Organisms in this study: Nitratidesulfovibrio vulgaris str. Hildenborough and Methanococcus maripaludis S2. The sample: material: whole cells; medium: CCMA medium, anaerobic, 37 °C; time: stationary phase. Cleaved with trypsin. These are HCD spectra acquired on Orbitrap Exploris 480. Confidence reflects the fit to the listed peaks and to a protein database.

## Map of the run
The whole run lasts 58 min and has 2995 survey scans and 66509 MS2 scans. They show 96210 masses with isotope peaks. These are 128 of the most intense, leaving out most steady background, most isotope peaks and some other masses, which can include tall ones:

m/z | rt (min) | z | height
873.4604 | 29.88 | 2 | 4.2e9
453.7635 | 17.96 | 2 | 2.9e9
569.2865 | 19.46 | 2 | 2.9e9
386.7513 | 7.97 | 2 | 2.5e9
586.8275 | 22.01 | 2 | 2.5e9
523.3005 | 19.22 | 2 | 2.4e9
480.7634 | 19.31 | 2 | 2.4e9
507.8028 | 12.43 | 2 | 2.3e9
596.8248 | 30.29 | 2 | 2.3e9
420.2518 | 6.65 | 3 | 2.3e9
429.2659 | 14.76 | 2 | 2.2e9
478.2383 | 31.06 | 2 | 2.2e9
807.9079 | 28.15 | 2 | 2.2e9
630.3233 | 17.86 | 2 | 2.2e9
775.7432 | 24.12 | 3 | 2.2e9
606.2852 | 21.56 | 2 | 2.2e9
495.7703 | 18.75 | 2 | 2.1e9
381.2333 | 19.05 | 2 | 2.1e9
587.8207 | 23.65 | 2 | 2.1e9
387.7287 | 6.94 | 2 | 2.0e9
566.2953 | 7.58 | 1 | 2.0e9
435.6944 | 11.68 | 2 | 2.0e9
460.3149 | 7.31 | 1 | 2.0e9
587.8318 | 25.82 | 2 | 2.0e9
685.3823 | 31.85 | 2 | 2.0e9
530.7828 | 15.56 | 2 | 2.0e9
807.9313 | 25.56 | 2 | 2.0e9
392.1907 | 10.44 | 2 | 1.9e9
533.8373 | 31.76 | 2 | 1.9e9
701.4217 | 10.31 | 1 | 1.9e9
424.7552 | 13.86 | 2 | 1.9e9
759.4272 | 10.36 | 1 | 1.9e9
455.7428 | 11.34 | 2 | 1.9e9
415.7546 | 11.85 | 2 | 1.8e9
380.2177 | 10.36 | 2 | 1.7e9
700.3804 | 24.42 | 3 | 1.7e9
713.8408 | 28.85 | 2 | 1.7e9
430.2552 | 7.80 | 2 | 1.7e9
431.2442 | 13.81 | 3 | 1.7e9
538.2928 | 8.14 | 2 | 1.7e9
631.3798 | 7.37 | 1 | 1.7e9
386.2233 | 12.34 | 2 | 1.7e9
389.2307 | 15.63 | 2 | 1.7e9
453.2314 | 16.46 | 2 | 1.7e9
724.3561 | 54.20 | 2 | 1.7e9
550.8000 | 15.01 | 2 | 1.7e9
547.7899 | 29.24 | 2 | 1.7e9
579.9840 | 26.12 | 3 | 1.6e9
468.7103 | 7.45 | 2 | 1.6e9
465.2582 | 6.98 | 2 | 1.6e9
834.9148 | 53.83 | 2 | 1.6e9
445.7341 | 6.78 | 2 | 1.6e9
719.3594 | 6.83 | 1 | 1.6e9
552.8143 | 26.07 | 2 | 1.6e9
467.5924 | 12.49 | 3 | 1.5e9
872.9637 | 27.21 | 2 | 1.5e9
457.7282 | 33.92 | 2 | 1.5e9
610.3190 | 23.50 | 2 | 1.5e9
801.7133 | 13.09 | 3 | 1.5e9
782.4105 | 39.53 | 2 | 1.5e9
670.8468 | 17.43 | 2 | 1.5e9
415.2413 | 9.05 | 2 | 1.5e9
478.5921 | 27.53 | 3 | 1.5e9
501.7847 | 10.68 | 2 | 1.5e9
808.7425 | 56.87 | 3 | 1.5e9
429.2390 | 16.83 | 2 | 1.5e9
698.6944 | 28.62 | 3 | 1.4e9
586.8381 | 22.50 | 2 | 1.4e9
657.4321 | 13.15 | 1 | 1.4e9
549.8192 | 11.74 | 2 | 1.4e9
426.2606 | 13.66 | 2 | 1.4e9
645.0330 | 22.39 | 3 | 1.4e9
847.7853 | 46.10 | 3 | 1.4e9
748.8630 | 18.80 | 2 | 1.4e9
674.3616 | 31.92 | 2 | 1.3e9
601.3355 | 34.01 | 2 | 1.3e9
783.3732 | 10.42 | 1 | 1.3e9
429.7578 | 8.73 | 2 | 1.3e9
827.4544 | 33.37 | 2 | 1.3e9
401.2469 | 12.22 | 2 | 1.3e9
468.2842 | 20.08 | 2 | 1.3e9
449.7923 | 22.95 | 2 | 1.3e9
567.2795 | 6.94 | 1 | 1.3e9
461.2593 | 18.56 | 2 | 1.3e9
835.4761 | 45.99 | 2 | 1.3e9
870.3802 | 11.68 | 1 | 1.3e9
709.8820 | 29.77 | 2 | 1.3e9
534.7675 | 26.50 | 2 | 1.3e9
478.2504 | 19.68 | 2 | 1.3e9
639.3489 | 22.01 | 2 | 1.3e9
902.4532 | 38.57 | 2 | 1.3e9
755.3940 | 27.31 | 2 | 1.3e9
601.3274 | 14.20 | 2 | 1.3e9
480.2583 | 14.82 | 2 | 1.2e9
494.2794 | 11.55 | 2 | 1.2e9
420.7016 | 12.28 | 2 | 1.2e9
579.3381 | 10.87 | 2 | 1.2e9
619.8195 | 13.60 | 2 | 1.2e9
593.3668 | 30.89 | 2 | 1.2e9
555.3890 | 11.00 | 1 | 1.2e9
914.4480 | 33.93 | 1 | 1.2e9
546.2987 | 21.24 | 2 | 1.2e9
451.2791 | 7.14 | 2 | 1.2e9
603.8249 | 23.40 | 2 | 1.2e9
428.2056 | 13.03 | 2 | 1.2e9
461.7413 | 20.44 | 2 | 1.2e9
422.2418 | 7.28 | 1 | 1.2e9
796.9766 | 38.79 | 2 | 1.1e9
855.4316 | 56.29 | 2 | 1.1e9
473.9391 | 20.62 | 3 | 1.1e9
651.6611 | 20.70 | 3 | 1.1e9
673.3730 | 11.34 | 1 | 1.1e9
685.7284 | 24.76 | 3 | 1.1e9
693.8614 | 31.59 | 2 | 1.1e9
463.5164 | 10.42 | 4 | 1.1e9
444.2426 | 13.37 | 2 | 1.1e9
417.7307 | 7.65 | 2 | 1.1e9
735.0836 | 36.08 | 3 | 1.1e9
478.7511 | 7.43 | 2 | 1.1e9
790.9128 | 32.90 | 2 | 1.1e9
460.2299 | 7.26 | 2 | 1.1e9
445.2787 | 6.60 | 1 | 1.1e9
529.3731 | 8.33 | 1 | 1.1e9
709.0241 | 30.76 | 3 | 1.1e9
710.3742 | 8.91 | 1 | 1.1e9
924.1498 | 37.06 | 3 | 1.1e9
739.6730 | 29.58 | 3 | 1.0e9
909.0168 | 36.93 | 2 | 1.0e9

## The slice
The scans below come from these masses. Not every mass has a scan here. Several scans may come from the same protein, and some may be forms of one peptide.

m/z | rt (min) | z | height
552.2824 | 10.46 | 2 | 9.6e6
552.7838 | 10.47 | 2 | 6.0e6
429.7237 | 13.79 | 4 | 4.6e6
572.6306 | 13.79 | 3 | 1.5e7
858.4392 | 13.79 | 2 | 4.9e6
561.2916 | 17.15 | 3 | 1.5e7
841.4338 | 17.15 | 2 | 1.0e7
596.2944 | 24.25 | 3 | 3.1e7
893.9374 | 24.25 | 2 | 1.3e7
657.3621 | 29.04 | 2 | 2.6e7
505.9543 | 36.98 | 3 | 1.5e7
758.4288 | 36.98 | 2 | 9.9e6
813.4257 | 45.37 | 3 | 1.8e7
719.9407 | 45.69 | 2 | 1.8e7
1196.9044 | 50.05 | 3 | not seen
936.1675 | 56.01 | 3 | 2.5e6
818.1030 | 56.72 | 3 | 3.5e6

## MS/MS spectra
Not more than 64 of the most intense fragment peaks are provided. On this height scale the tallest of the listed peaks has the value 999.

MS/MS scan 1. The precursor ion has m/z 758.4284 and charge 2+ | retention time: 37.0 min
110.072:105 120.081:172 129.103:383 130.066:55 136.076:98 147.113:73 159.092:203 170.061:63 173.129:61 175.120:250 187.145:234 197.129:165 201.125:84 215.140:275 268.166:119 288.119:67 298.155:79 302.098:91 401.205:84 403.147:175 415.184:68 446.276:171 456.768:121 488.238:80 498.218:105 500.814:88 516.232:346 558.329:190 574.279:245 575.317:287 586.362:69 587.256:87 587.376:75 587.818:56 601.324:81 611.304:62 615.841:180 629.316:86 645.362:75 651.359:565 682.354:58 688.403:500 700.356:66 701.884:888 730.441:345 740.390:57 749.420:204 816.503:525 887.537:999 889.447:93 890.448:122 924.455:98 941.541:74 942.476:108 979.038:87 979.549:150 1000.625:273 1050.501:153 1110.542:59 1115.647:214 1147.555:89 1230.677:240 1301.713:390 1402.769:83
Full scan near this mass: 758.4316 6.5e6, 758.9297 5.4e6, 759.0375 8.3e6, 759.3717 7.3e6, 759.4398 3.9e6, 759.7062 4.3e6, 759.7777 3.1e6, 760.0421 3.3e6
Matched peaks:
175.12 y1
187.15 a2
197.13 b2-H2O
215.14 b2
268.17 b3-H2O
288.12 int TAD
302.10 int ADD
401.21 b4
403.15 int TADD
415.18 int ADDI
446.28 y4
488.24 a5
498.22 b5-H2O
500.81 y9++
516.23 b5
558.33 y10++
575.32 y5
601.32 a6
611.30 b6-H2O
615.84 y11++
629.32 b6
651.36 y12++
688.40 y6
700.36 b7
701.88 y13++
749.42 precursor-H2O++
816.50 y7
887.54 y8
941.54 b9
1000.63 y9
1115.65 y10
1230.68 y11
1301.71 y12
1402.77 y13
Best match: ITADDIAKLESALR
P(correct): 0.99
Runners-up: -

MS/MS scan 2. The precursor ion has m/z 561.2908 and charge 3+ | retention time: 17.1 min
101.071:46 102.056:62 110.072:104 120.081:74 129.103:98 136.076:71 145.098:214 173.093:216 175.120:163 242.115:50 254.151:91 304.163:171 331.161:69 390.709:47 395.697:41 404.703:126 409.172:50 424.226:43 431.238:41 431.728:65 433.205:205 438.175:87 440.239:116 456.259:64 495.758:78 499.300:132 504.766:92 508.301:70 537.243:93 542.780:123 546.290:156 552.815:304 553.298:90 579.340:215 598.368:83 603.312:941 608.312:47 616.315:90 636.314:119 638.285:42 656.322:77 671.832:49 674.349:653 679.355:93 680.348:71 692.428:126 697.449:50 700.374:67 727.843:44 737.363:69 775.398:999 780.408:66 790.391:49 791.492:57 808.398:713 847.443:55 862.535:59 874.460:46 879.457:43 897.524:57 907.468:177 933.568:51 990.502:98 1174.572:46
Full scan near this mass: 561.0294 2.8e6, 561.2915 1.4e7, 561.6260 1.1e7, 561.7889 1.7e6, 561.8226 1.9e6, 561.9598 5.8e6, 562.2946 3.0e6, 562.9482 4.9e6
Matched peaks:
102.06 immonium E
110.07 immonium H
145.10 a2
173.09 b2
175.12 y1
254.15 b3-H2O
304.16 y2
395.70 b8-H2O++
404.70 b8++
433.21 y3
438.18 int HGNE
495.76 b10-H2O++
504.77 b10++
546.29 y4
603.31 y5
656.32 y12++
674.35 y6
679.36 b7
775.40 y7
780.41 a8
790.39 b8-H2O
808.40 b8
874.46 y8
907.47 b9
990.50 b10-H2O
1174.57 y11
Best match: ATVVHGNEVTAGLEER
P(correct): 0.99
Runners-up: -
Probably co-isolated: STAAVLPLGHR (2+), giving b4 331.16, y5 579.34, y6 692.43, y7 791.49, y8 862.54, y9 933.57

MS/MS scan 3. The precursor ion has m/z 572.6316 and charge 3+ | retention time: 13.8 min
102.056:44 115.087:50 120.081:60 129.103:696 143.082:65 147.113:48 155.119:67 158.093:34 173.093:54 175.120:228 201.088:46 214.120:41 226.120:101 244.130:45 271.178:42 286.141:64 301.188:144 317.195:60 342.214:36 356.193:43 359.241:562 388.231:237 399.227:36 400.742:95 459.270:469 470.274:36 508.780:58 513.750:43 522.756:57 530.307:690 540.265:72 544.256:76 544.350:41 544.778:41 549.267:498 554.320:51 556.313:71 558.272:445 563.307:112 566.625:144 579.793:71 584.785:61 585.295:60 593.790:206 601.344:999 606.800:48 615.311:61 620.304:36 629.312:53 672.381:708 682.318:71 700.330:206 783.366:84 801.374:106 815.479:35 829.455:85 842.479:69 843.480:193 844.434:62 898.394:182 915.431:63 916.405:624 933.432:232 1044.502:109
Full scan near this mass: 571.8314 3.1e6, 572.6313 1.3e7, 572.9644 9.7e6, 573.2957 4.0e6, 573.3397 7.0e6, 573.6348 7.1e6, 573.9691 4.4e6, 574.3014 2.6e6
Matched peaks:
102.06 a1
115.09 int AA-CO
143.08 int AA
158.09 y1-NH3
173.09 a2
175.12 y1
201.09 b2
214.12 int AAA
244.13 int DK
271.18 int KAA
317.20 y3
342.21 int KAAA
388.23 y4
400.74 y9++
459.27 y5
470.27 b4
508.78 y11++
513.75 b9-H2O++
522.76 b9++
530.31 y6
549.27 b10-H2O++
558.27 b10++
566.63 precursor-H2O+++
584.79 b11-H2O++
593.79 b11++
601.34 y7
620.30 b12-H2O++
629.31 b12++
672.38 y8
682.32 b6-H2O
700.33 b6
783.37 b7-H2O
801.37 b7
898.39 b8-H2O
916.41 b8
1044.50 b9
Best match: EALRDDTDKAAAAAAAR
P(correct): 0.99
Runners-up: -

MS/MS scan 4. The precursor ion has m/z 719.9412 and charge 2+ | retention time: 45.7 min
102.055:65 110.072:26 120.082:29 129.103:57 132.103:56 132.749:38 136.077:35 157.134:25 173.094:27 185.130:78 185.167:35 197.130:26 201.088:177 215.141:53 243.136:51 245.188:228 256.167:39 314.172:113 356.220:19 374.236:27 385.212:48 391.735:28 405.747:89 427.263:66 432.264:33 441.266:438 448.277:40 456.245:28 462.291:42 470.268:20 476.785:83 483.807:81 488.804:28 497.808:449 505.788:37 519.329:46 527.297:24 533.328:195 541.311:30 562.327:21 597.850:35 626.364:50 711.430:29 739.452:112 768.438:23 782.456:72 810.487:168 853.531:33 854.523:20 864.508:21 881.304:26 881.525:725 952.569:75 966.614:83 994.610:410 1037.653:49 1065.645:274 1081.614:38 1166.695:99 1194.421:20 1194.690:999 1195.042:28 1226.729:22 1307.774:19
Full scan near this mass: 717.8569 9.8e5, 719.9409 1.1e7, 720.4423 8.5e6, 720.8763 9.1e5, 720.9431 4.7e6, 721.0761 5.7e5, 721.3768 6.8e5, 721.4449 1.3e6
Matched peaks:
102.06 immonium E
132.10 y1
157.13 int IA-CO
173.09 int AE-CO
185.13 int IA
185.17 a2
201.09 int AE
215.14 int EI-CO
243.14 int EI
245.19 y2
256.17 int IAA
314.17 int EIA
356.22 y3-H2O
385.21 int EIAA
405.75 b7++
432.26 b8-H2O++
441.27 b8++
488.80 b9-H2O++
497.81 b9++
527.30 int IRQE
533.33 b10++
597.85 b11++
626.36 b5
711.43 precursor-NH3++
739.45 b6
810.49 b7
853.53 a8
881.53 b8
966.61 a9
994.61 b9
1037.65 a10
1065.65 b10
1166.70 a11
1194.69 b11
1307.77 b12
Best match: VIRQEIAALAEIL
P(correct): 0.99
Runners-up: -

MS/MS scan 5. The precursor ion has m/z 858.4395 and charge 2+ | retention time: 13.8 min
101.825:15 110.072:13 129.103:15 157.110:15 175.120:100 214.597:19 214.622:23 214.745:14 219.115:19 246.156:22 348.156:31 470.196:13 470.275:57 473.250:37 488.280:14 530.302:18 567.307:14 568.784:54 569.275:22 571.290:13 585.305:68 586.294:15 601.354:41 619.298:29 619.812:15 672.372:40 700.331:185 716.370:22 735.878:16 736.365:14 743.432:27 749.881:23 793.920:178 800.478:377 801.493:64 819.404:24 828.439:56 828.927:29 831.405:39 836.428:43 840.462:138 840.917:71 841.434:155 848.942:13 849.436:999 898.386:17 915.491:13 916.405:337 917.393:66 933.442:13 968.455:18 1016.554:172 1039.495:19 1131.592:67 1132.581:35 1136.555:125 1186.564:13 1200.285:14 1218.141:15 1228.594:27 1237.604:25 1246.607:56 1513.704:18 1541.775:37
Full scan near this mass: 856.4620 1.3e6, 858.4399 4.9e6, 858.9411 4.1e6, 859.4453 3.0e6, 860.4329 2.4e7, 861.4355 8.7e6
Same neutral mass as scan 3, at another charge and at about the same time. The peaks in common include scan 3's b4, b6, b8, y1, y6, y7 and y8.
Matched peaks:
157.11 y1-H2O
175.12 y1
246.16 y2
470.28 b4
530.30 y6
585.31 b5
601.35 y7
672.37 y8
700.33 b6
735.88 b15++
749.88 y15-NH3++
793.92 y16++
800.48 y9
849.44 precursor-H2O++
898.39 b8-H2O
915.49 y10
916.41 b8
1016.55 y11
1131.59 y12
1186.56 b11
1228.59 y13-H2O
1246.61 y13
1541.78 b16
Best match: EALRDDTDKAAAAAAAR
P(correct): 0.99
Runners-up: -

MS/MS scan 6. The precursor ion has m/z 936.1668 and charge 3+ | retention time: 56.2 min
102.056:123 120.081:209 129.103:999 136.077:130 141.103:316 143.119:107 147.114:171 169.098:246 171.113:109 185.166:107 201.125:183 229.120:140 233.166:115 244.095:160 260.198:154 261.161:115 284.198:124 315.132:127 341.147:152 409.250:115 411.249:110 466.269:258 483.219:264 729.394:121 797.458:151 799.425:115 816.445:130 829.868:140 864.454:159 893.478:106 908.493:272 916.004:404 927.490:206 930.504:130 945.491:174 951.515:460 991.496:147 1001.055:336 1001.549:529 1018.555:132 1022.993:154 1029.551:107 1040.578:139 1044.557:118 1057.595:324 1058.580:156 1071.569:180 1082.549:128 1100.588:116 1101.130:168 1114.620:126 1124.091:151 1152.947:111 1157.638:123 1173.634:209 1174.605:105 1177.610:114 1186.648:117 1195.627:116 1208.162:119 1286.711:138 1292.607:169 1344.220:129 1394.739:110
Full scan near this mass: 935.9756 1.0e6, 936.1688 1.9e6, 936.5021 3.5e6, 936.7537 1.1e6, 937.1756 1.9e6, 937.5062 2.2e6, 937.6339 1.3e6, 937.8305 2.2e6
Matched peaks:
102.06 immonium E
120.08 immonium F
136.08 immonium Y
729.39 y6
916.00 y19++
930.50 precursor-NH3+++
951.52 y20++
1001.06 y21++
1001.55 y21++ 13C
1057.60 y22++
1286.71 y26++
Best match: SFETDIIVAGTGLAAYAAAIAAAERTPR
P(correct): 0.60
Runners-up: something unlisted (confidence 0.40)

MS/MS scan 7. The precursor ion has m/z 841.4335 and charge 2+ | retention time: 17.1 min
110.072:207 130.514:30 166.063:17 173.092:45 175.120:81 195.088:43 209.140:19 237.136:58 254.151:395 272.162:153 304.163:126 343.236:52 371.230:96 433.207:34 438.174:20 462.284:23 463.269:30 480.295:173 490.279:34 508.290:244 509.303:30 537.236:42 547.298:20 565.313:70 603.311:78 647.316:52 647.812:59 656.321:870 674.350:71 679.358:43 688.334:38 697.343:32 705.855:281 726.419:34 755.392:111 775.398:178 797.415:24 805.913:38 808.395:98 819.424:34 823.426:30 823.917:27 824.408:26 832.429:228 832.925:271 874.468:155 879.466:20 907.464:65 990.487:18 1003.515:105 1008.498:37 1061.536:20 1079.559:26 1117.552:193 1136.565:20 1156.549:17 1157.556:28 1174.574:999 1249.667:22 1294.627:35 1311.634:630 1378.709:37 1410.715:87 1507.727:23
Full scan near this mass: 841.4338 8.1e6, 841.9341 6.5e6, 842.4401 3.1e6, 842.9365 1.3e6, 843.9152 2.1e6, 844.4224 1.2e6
Same neutral mass as scan 2, in a different charge state and at about the same time. Recurring here: scan 2's y2, y3, y5, y6, y7, y8, y11 and y12++.
Matched peaks:
110.07 immonium H
173.09 b2
175.12 y1
195.09 int HG
209.14 int VH-CO
237.14 int VH
254.15 b3-H2O
272.16 b3
304.16 y2
343.24 a4
371.23 b4
433.21 y3
438.17 int HGNE
480.30 a5
490.28 b5-H2O
508.29 b5
547.30 b6-H2O
565.31 b6
603.31 y5
647.32 y12-H2O++
647.81 y12-NH3++
656.32 y12++
674.35 y6
679.36 b7
697.34 y13-NH3++
705.86 y13++
755.39 y14++
775.40 y7
805.91 y15++
808.40 b8
832.43 precursor-H2O++
832.93 precursor-NH3++
874.47 y8
879.47 a9
907.46 b9
1003.52 y9
1061.54 b11-H2O
1079.56 b11
1117.55 y10
1136.57 b12
1157.56 y11-NH3
1174.57 y11
1249.67 b13
1311.63 y12
1378.71 b14
1410.72 y13
1507.73 b15
Best match: ATVVHGNEVTAGLEER
P(correct): 0.99
Runners-up: -

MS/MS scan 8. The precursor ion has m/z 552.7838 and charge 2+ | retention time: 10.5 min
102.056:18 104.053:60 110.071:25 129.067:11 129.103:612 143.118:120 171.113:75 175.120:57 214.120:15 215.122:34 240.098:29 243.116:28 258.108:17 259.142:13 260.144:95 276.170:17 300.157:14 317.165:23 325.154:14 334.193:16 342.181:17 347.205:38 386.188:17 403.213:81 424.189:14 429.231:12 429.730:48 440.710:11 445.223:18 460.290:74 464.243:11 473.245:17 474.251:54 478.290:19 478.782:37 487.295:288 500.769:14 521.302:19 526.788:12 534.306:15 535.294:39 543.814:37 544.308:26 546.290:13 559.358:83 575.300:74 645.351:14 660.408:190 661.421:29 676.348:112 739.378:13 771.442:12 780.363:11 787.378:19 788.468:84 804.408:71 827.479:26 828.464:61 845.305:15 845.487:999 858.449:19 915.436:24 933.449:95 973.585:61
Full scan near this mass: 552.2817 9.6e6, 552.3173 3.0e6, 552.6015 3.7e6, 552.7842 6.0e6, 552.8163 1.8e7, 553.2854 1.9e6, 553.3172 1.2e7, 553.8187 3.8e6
Matched peaks:
102.06 immonium E
104.05 immonium M
143.12 a2
171.11 b2
175.12 y1
300.16 b3
386.19 y3-NH3
403.21 y3
474.25 y4
575.30 y5
676.35 y6
787.38 y7-NH3
804.41 y7
915.44 y8-H2O
933.45 y8
Best match: AVEQTTAPMR isolated at M+1
P(correct): 0.99
Runners-up: -

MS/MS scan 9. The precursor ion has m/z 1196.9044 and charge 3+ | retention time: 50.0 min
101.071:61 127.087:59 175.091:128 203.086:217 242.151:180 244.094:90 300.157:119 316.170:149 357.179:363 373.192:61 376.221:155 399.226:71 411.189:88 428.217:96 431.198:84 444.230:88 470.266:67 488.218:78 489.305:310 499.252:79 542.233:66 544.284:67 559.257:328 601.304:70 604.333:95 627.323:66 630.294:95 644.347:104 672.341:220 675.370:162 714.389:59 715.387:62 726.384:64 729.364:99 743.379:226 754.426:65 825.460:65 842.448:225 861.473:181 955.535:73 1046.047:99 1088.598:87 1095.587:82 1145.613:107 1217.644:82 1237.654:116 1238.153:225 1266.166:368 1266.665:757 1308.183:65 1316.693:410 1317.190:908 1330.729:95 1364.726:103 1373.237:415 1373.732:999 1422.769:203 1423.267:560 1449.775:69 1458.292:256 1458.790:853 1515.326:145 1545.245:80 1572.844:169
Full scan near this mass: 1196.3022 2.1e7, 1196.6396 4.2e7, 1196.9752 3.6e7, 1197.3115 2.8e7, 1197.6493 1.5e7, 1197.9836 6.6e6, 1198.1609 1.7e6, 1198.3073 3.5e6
Matched peaks:
101.07 immonium Q
242.15 b3
499.25 b5
825.46 y8
1545.25 y31++
Best match: AAVQEPADTGLDSDIDAFLDALDGPGHAAPENVAPK isolated at M+1
P(correct): 0.35
Runners-up: AAVQEPADTGLDSDIDAFLDALDGPGHAAPEN[Deamidated]VAPK (confidence 0.05); something unlisted (confidence 0.60)
Either deamidation, or the instrument picked a heavier isotope.

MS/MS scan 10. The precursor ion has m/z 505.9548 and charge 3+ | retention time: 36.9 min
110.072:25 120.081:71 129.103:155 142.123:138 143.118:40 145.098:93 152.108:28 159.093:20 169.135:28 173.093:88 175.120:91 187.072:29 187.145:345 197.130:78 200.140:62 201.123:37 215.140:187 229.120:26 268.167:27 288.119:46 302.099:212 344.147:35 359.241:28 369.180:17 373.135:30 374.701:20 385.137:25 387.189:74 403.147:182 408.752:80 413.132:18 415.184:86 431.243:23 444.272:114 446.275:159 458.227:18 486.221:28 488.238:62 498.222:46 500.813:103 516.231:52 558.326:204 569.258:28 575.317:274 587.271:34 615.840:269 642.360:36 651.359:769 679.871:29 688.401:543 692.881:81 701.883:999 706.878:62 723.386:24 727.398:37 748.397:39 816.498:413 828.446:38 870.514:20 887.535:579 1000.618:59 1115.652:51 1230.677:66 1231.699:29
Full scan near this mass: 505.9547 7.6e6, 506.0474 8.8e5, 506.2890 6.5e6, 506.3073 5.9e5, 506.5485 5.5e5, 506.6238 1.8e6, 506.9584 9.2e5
Same neutral mass as scan 1, in a different charge state and at about the same time. Shared peaks include scan 1's y9, y9++, y10, y10++, y11, y11++, y12++ and y13++.
Matched peaks:
145.10 int TA-CO
173.09 int TA
175.12 y1
187.07 int AD
187.15 a2
197.13 b2-H2O
200.14 int AK
201.12 int DI-CO
215.14 b2
229.12 int DI
268.17 b3-H2O
288.12 int TAD
302.10 int ADD
344.15 int DDI
359.24 y3
403.15 int TADD
408.75 y7++
415.18 int ADDI
444.27 y8++
446.28 y4
488.24 a5
498.22 b5-H2O
500.81 y9++
516.23 b5
558.33 y10++
575.32 y5
615.84 y11++
642.36 y12-H2O++
651.36 y12++
688.40 y6
692.88 y13-H2O++
701.88 y13++
816.50 y7
828.45 b8
870.51 y8-NH3
887.54 y8
1000.62 y9
1115.65 y10
1230.68 y11
Best match: ITADDIAKLESALR
P(correct): 0.99
Runners-up: -

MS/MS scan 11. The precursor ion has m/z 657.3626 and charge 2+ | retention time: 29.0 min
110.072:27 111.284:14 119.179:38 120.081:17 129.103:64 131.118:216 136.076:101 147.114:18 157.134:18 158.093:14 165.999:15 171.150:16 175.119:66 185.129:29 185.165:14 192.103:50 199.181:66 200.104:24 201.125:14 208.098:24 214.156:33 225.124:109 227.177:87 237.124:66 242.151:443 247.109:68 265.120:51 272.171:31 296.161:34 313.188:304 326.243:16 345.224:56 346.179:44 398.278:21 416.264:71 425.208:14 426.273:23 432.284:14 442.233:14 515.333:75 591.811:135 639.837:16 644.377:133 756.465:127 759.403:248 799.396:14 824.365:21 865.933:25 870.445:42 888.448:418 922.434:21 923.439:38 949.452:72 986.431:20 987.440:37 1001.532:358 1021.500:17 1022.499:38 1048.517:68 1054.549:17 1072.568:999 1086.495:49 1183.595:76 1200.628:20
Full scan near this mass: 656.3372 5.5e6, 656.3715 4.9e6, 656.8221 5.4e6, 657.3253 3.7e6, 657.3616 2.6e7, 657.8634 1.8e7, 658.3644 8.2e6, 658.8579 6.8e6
Matched peaks:
157.13 int AL-CO
158.09 y1-NH3
175.12 y1
185.13 int AL
200.10 int QA
214.16 a2
225.12 b2-NH3
242.15 b2
296.16 b3-NH3
313.19 b3
345.22 y3
398.28 a4
416.26 y4
426.27 b4
442.23 int QALE
515.33 y5
591.81 y11-H2O++
644.38 y6
759.40 y7
888.45 y8
1001.53 y9
1054.55 y10-H2O
1072.57 y10
1183.60 y11-NH3
1200.63 y11
Best match: LQALEDEVAGLR
P(correct): 0.99
Runners-up: -

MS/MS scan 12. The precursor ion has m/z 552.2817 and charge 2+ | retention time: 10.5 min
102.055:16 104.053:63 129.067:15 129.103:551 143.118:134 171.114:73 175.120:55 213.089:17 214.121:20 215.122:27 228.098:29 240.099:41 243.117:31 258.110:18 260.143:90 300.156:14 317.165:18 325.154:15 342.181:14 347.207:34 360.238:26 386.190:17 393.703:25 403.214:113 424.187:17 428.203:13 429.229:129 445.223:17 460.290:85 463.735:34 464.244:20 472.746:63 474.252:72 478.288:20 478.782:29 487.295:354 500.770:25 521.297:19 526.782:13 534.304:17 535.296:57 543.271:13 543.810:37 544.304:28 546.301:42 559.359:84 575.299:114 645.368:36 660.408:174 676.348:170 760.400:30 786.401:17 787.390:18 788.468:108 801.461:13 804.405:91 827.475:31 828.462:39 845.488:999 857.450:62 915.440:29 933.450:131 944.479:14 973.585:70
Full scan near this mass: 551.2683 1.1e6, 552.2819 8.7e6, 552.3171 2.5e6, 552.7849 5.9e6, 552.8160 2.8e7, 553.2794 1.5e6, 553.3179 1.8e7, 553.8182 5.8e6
Matched peaks:
102.06 immonium E
104.05 immonium M
143.12 a2
171.11 b2
175.12 y1
300.16 b3
386.19 y3-NH3
393.70 y7-H2O++
403.21 y3
474.25 y4
543.27 precursor-H2O++
575.30 y5
676.35 y6
786.40 y7-H2O
804.41 y7
915.44 y8-H2O
933.45 y8
Best match: AVEQTTAPMR
P(correct): 0.99
Runners-up: -
Probably co-isolated: MKGQTVLATR (2+), giving b2 260.14, b3 317.17, y3 347.21, b4 445.22, y4 460.29, y5 559.36, y6 660.41, y7 788.47, y8 845.49, y9 973.59

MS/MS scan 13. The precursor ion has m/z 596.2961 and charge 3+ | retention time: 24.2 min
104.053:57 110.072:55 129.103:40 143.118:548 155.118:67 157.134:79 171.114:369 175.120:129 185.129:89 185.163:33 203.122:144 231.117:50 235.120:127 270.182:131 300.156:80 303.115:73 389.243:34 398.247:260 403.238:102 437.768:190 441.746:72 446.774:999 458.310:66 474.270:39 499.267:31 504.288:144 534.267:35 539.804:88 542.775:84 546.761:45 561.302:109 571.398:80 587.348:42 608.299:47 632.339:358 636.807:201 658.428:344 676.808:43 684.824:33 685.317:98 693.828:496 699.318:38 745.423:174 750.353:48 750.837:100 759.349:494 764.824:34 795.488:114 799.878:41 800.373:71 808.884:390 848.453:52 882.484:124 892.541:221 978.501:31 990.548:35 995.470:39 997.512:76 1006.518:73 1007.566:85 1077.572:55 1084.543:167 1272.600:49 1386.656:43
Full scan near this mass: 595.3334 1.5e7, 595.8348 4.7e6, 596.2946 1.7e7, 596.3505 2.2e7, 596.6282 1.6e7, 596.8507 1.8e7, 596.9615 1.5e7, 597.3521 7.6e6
Matched peaks:
104.05 immonium M
110.07 immonium H
143.12 a2
171.11 b2
175.12 y1
203.12 int VM-CO
231.12 int VM
270.18 b3
303.12 int MNG
441.75 y8++
474.27 y4
534.27 y10-NH3++
542.78 y10++
561.30 y5
608.30 y11++
632.34 y6
636.81 y12++
684.82 y13-H2O++
685.32 b7-H2O
693.83 y13++
745.42 y7
750.84 y14-NH3++
759.35 y14++
799.88 y15-H2O++
800.37 y15-NH3++
808.88 y15++
882.48 y8
997.51 y9
1084.54 y10
1272.60 y12
1386.66 y13
Best match: AVVMNGMSDHIASAVER
P(correct): 0.99
Runners-up: -
Probably co-isolated: LADPHSLGLIR (2+), giving b2 185.13, b3 300.16, y4 458.31, y5 571.40, y6 658.43, y7 795.49, y8 892.54, y9 1007.57

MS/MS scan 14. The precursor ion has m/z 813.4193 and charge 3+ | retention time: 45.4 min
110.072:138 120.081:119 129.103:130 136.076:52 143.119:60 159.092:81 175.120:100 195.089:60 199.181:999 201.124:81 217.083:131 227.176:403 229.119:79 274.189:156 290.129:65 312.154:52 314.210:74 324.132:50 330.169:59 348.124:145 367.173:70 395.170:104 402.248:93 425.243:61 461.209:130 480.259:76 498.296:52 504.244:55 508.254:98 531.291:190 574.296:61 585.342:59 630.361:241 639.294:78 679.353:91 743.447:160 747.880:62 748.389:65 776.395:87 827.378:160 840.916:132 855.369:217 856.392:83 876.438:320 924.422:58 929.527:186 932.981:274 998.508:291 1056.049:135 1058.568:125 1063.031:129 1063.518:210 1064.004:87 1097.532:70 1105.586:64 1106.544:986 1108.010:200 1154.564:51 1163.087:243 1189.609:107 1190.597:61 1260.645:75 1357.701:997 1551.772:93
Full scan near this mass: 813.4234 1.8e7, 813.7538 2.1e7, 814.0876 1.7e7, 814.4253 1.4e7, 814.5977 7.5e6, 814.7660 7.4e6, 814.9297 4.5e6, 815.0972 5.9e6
Matched peaks:
110.07 immonium H
159.09 immonium W
175.12 y1
195.09 int GH
199.18 a2
201.12 int LS
217.08 int SE
227.18 b2
229.12 int VE
274.19 y2
314.21 b3
324.13 int EGH
330.17 int LSE
348.12 int SEM
395.17 int AEGH
402.25 y3
425.24 b4-H2O
461.21 int LSEM
531.29 y4
574.30 b5
630.36 y5
679.35 y11++
743.45 y6
747.88 y12++
776.40 y13++
840.92 y14++
876.44 y15++
929.53 y7
932.98 y16++
998.51 y17++
1058.57 y8
1063.03 y18++
1097.53 y19-H2O++
1106.54 y19++
1154.56 y20-NH3++
1163.09 y20++
1189.61 y9
1260.65 y10
1357.70 y11
1551.77 y13
Best match: ILSEMLAEGHPAMEWLVEQVR
P(correct): 0.99
Runners-up: -

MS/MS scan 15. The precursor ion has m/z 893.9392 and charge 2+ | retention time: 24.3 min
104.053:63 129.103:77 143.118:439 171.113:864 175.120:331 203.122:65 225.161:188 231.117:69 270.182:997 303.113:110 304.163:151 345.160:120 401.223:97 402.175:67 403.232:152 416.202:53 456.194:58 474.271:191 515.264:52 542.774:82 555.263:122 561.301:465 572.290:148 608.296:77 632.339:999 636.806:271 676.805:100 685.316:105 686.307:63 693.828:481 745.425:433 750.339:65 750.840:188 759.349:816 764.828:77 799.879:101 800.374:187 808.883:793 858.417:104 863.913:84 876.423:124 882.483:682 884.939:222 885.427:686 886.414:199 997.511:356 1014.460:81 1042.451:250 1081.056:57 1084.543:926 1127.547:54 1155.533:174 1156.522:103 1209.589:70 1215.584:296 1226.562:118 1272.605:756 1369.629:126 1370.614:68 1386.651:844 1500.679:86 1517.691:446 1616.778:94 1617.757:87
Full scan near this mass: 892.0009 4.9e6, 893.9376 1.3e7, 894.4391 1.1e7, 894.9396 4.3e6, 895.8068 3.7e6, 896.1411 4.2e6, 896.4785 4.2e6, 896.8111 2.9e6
The same neutral mass as scan 13, in a different charge state and at about the same time. The peaks in common include scan 13's y10++, y11++, y12, y12++, y13, y13++, y14++ and y15++.
Matched peaks:
104.05 immonium M
143.12 a2
171.11 b2
175.12 y1
203.12 int VM-CO
231.12 int VM
270.18 b3
303.11 int MNG
304.16 y2
345.16 int VMN
401.22 b4
403.23 y3
474.27 y4
515.26 b5
542.77 y10++
555.26 b6-NH3
561.30 y5
572.29 b6
608.30 y11++
632.34 y6
636.81 y12++
685.32 b7-H2O
686.31 b7-NH3
693.83 y13++
745.43 y7
750.34 y14-H2O++
750.84 y14-NH3++
759.35 y14++
799.88 y15-H2O++
800.37 y15-NH3++
808.88 y15++
858.42 y16++
882.48 y8
884.94 precursor-H2O++
885.43 precursor-NH3++
997.51 y9
1014.46 a10
1042.45 b10
1084.54 y10
1155.53 b11
1215.58 y11
1226.56 b12
1272.61 y12
1369.63 y13-NH3
1386.65 y13
1517.69 y14
Best match: AVVMNGMSDHIASAVER
P(correct): 0.99
Runners-up: -

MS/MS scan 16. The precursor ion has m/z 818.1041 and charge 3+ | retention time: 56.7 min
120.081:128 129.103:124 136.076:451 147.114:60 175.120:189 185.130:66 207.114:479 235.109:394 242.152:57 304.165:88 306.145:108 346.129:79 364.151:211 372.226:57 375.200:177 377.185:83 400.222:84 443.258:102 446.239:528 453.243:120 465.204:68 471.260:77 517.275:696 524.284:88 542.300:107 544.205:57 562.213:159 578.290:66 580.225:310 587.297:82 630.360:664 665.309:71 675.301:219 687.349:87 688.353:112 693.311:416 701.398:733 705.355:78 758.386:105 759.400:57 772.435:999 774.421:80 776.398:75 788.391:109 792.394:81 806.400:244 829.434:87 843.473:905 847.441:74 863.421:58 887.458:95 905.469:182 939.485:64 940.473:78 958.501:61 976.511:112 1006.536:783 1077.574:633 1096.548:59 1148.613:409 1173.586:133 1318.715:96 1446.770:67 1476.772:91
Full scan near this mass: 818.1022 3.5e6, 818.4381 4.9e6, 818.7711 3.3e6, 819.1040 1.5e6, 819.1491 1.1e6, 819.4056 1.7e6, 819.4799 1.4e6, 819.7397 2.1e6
Matched peaks:
120.08 immonium F
136.08 immonium Y
175.12 y1
185.13 int LA
207.11 a2
235.11 b2
242.15 int GLA
304.17 y2
306.15 int AAY
346.13 int ETD
364.15 b3
375.20 y3
377.19 int AAYA
446.24 y4
465.20 b4
517.28 y5
562.21 b5-H2O
580.23 b5
630.36 y6
675.30 b6-H2O
693.31 b6
701.40 y7
772.44 y8
774.42 y17++
788.39 b7-H2O
806.40 b7
843.47 y9
887.46 b8-H2O
905.47 b8
958.50 b9-H2O
976.51 b9
1006.54 y10
1077.57 y11
1148.61 y12
1173.59 b12-H2O
1318.72 y14
1446.77 b15
1476.77 y16
Best match: SFETDIIVAGTGLAAYAAAIAAAER
P(correct): 0.99
Runners-up: -

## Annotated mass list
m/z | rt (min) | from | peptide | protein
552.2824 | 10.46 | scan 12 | AVEQTTAPMR | CheA signal transduction histidine kinase (Q725K1)
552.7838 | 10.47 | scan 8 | AVEQTTAPMR isolated at M+1 | CheA signal transduction histidine kinase (Q725K1)
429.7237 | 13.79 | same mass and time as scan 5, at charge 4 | EALRDDTDKAAAAAAAR | CheA signal transduction histidine kinase (Q725K1)
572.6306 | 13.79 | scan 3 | EALRDDTDKAAAAAAAR | CheA signal transduction histidine kinase (Q725K1)
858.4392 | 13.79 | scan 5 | EALRDDTDKAAAAAAAR | CheA signal transduction histidine kinase (Q725K1)
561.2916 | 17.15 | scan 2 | ATVVHGNEVTAGLEER | CheA signal transduction histidine kinase (Q725K1)
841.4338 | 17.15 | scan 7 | ATVVHGNEVTAGLEER | CheA signal transduction histidine kinase (Q725K1)
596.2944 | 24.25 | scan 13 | AVVMNGMSDHIASAVER | CheA signal transduction histidine kinase (Q725K1)
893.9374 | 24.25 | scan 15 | AVVMNGMSDHIASAVER | CheA signal transduction histidine kinase (Q725K1)
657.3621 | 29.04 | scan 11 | LQALEDEVAGLR | CheA signal transduction histidine kinase (Q725K1)
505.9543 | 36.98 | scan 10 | ITADDIAKLESALR | CheA signal transduction histidine kinase (Q725K1)
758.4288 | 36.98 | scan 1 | ITADDIAKLESALR | CheA signal transduction histidine kinase (Q725K1)
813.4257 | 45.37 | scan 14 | ILSEMLAEGHPAMEWLVEQVR | CheA signal transduction histidine kinase (Q725K1)
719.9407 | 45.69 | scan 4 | VIRQEIAALAEIL | CheA signal transduction histidine kinase (Q725K1)
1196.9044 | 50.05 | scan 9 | AAVQEPADTGLDSDIDAFLDALDGPGHAAPENVAPK isolated at M+1 (only a guess) | CheA signal transduction histidine kinase (Q725K1), if the peptide is right
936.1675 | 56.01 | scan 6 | SFETDIIVAGTGLAAYAAAIAAAERTPR (uncertain) | FAD-dependent oxidoreductase 2 FAD-binding domain-containing protein (Q726L5), if the peptide is right
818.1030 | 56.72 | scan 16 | SFETDIIVAGTGLAAYAAAIAAAER | FAD-dependent oxidoreductase 2 FAD-binding domain-containing protein (Q726L5)

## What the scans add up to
- Scans 1, 2, 3, 4, 5, 7, 8, 10, 11, 12, 13, 14 and 15: 8 peptides of CheA signal transduction histidine kinase (DVU_3172, Q725K1, Nitratidesulfovibrio vulgaris). These scans cover residues 531-558, 597-644 and 672-715 of its 715 residues. Scan 9 may belong here too.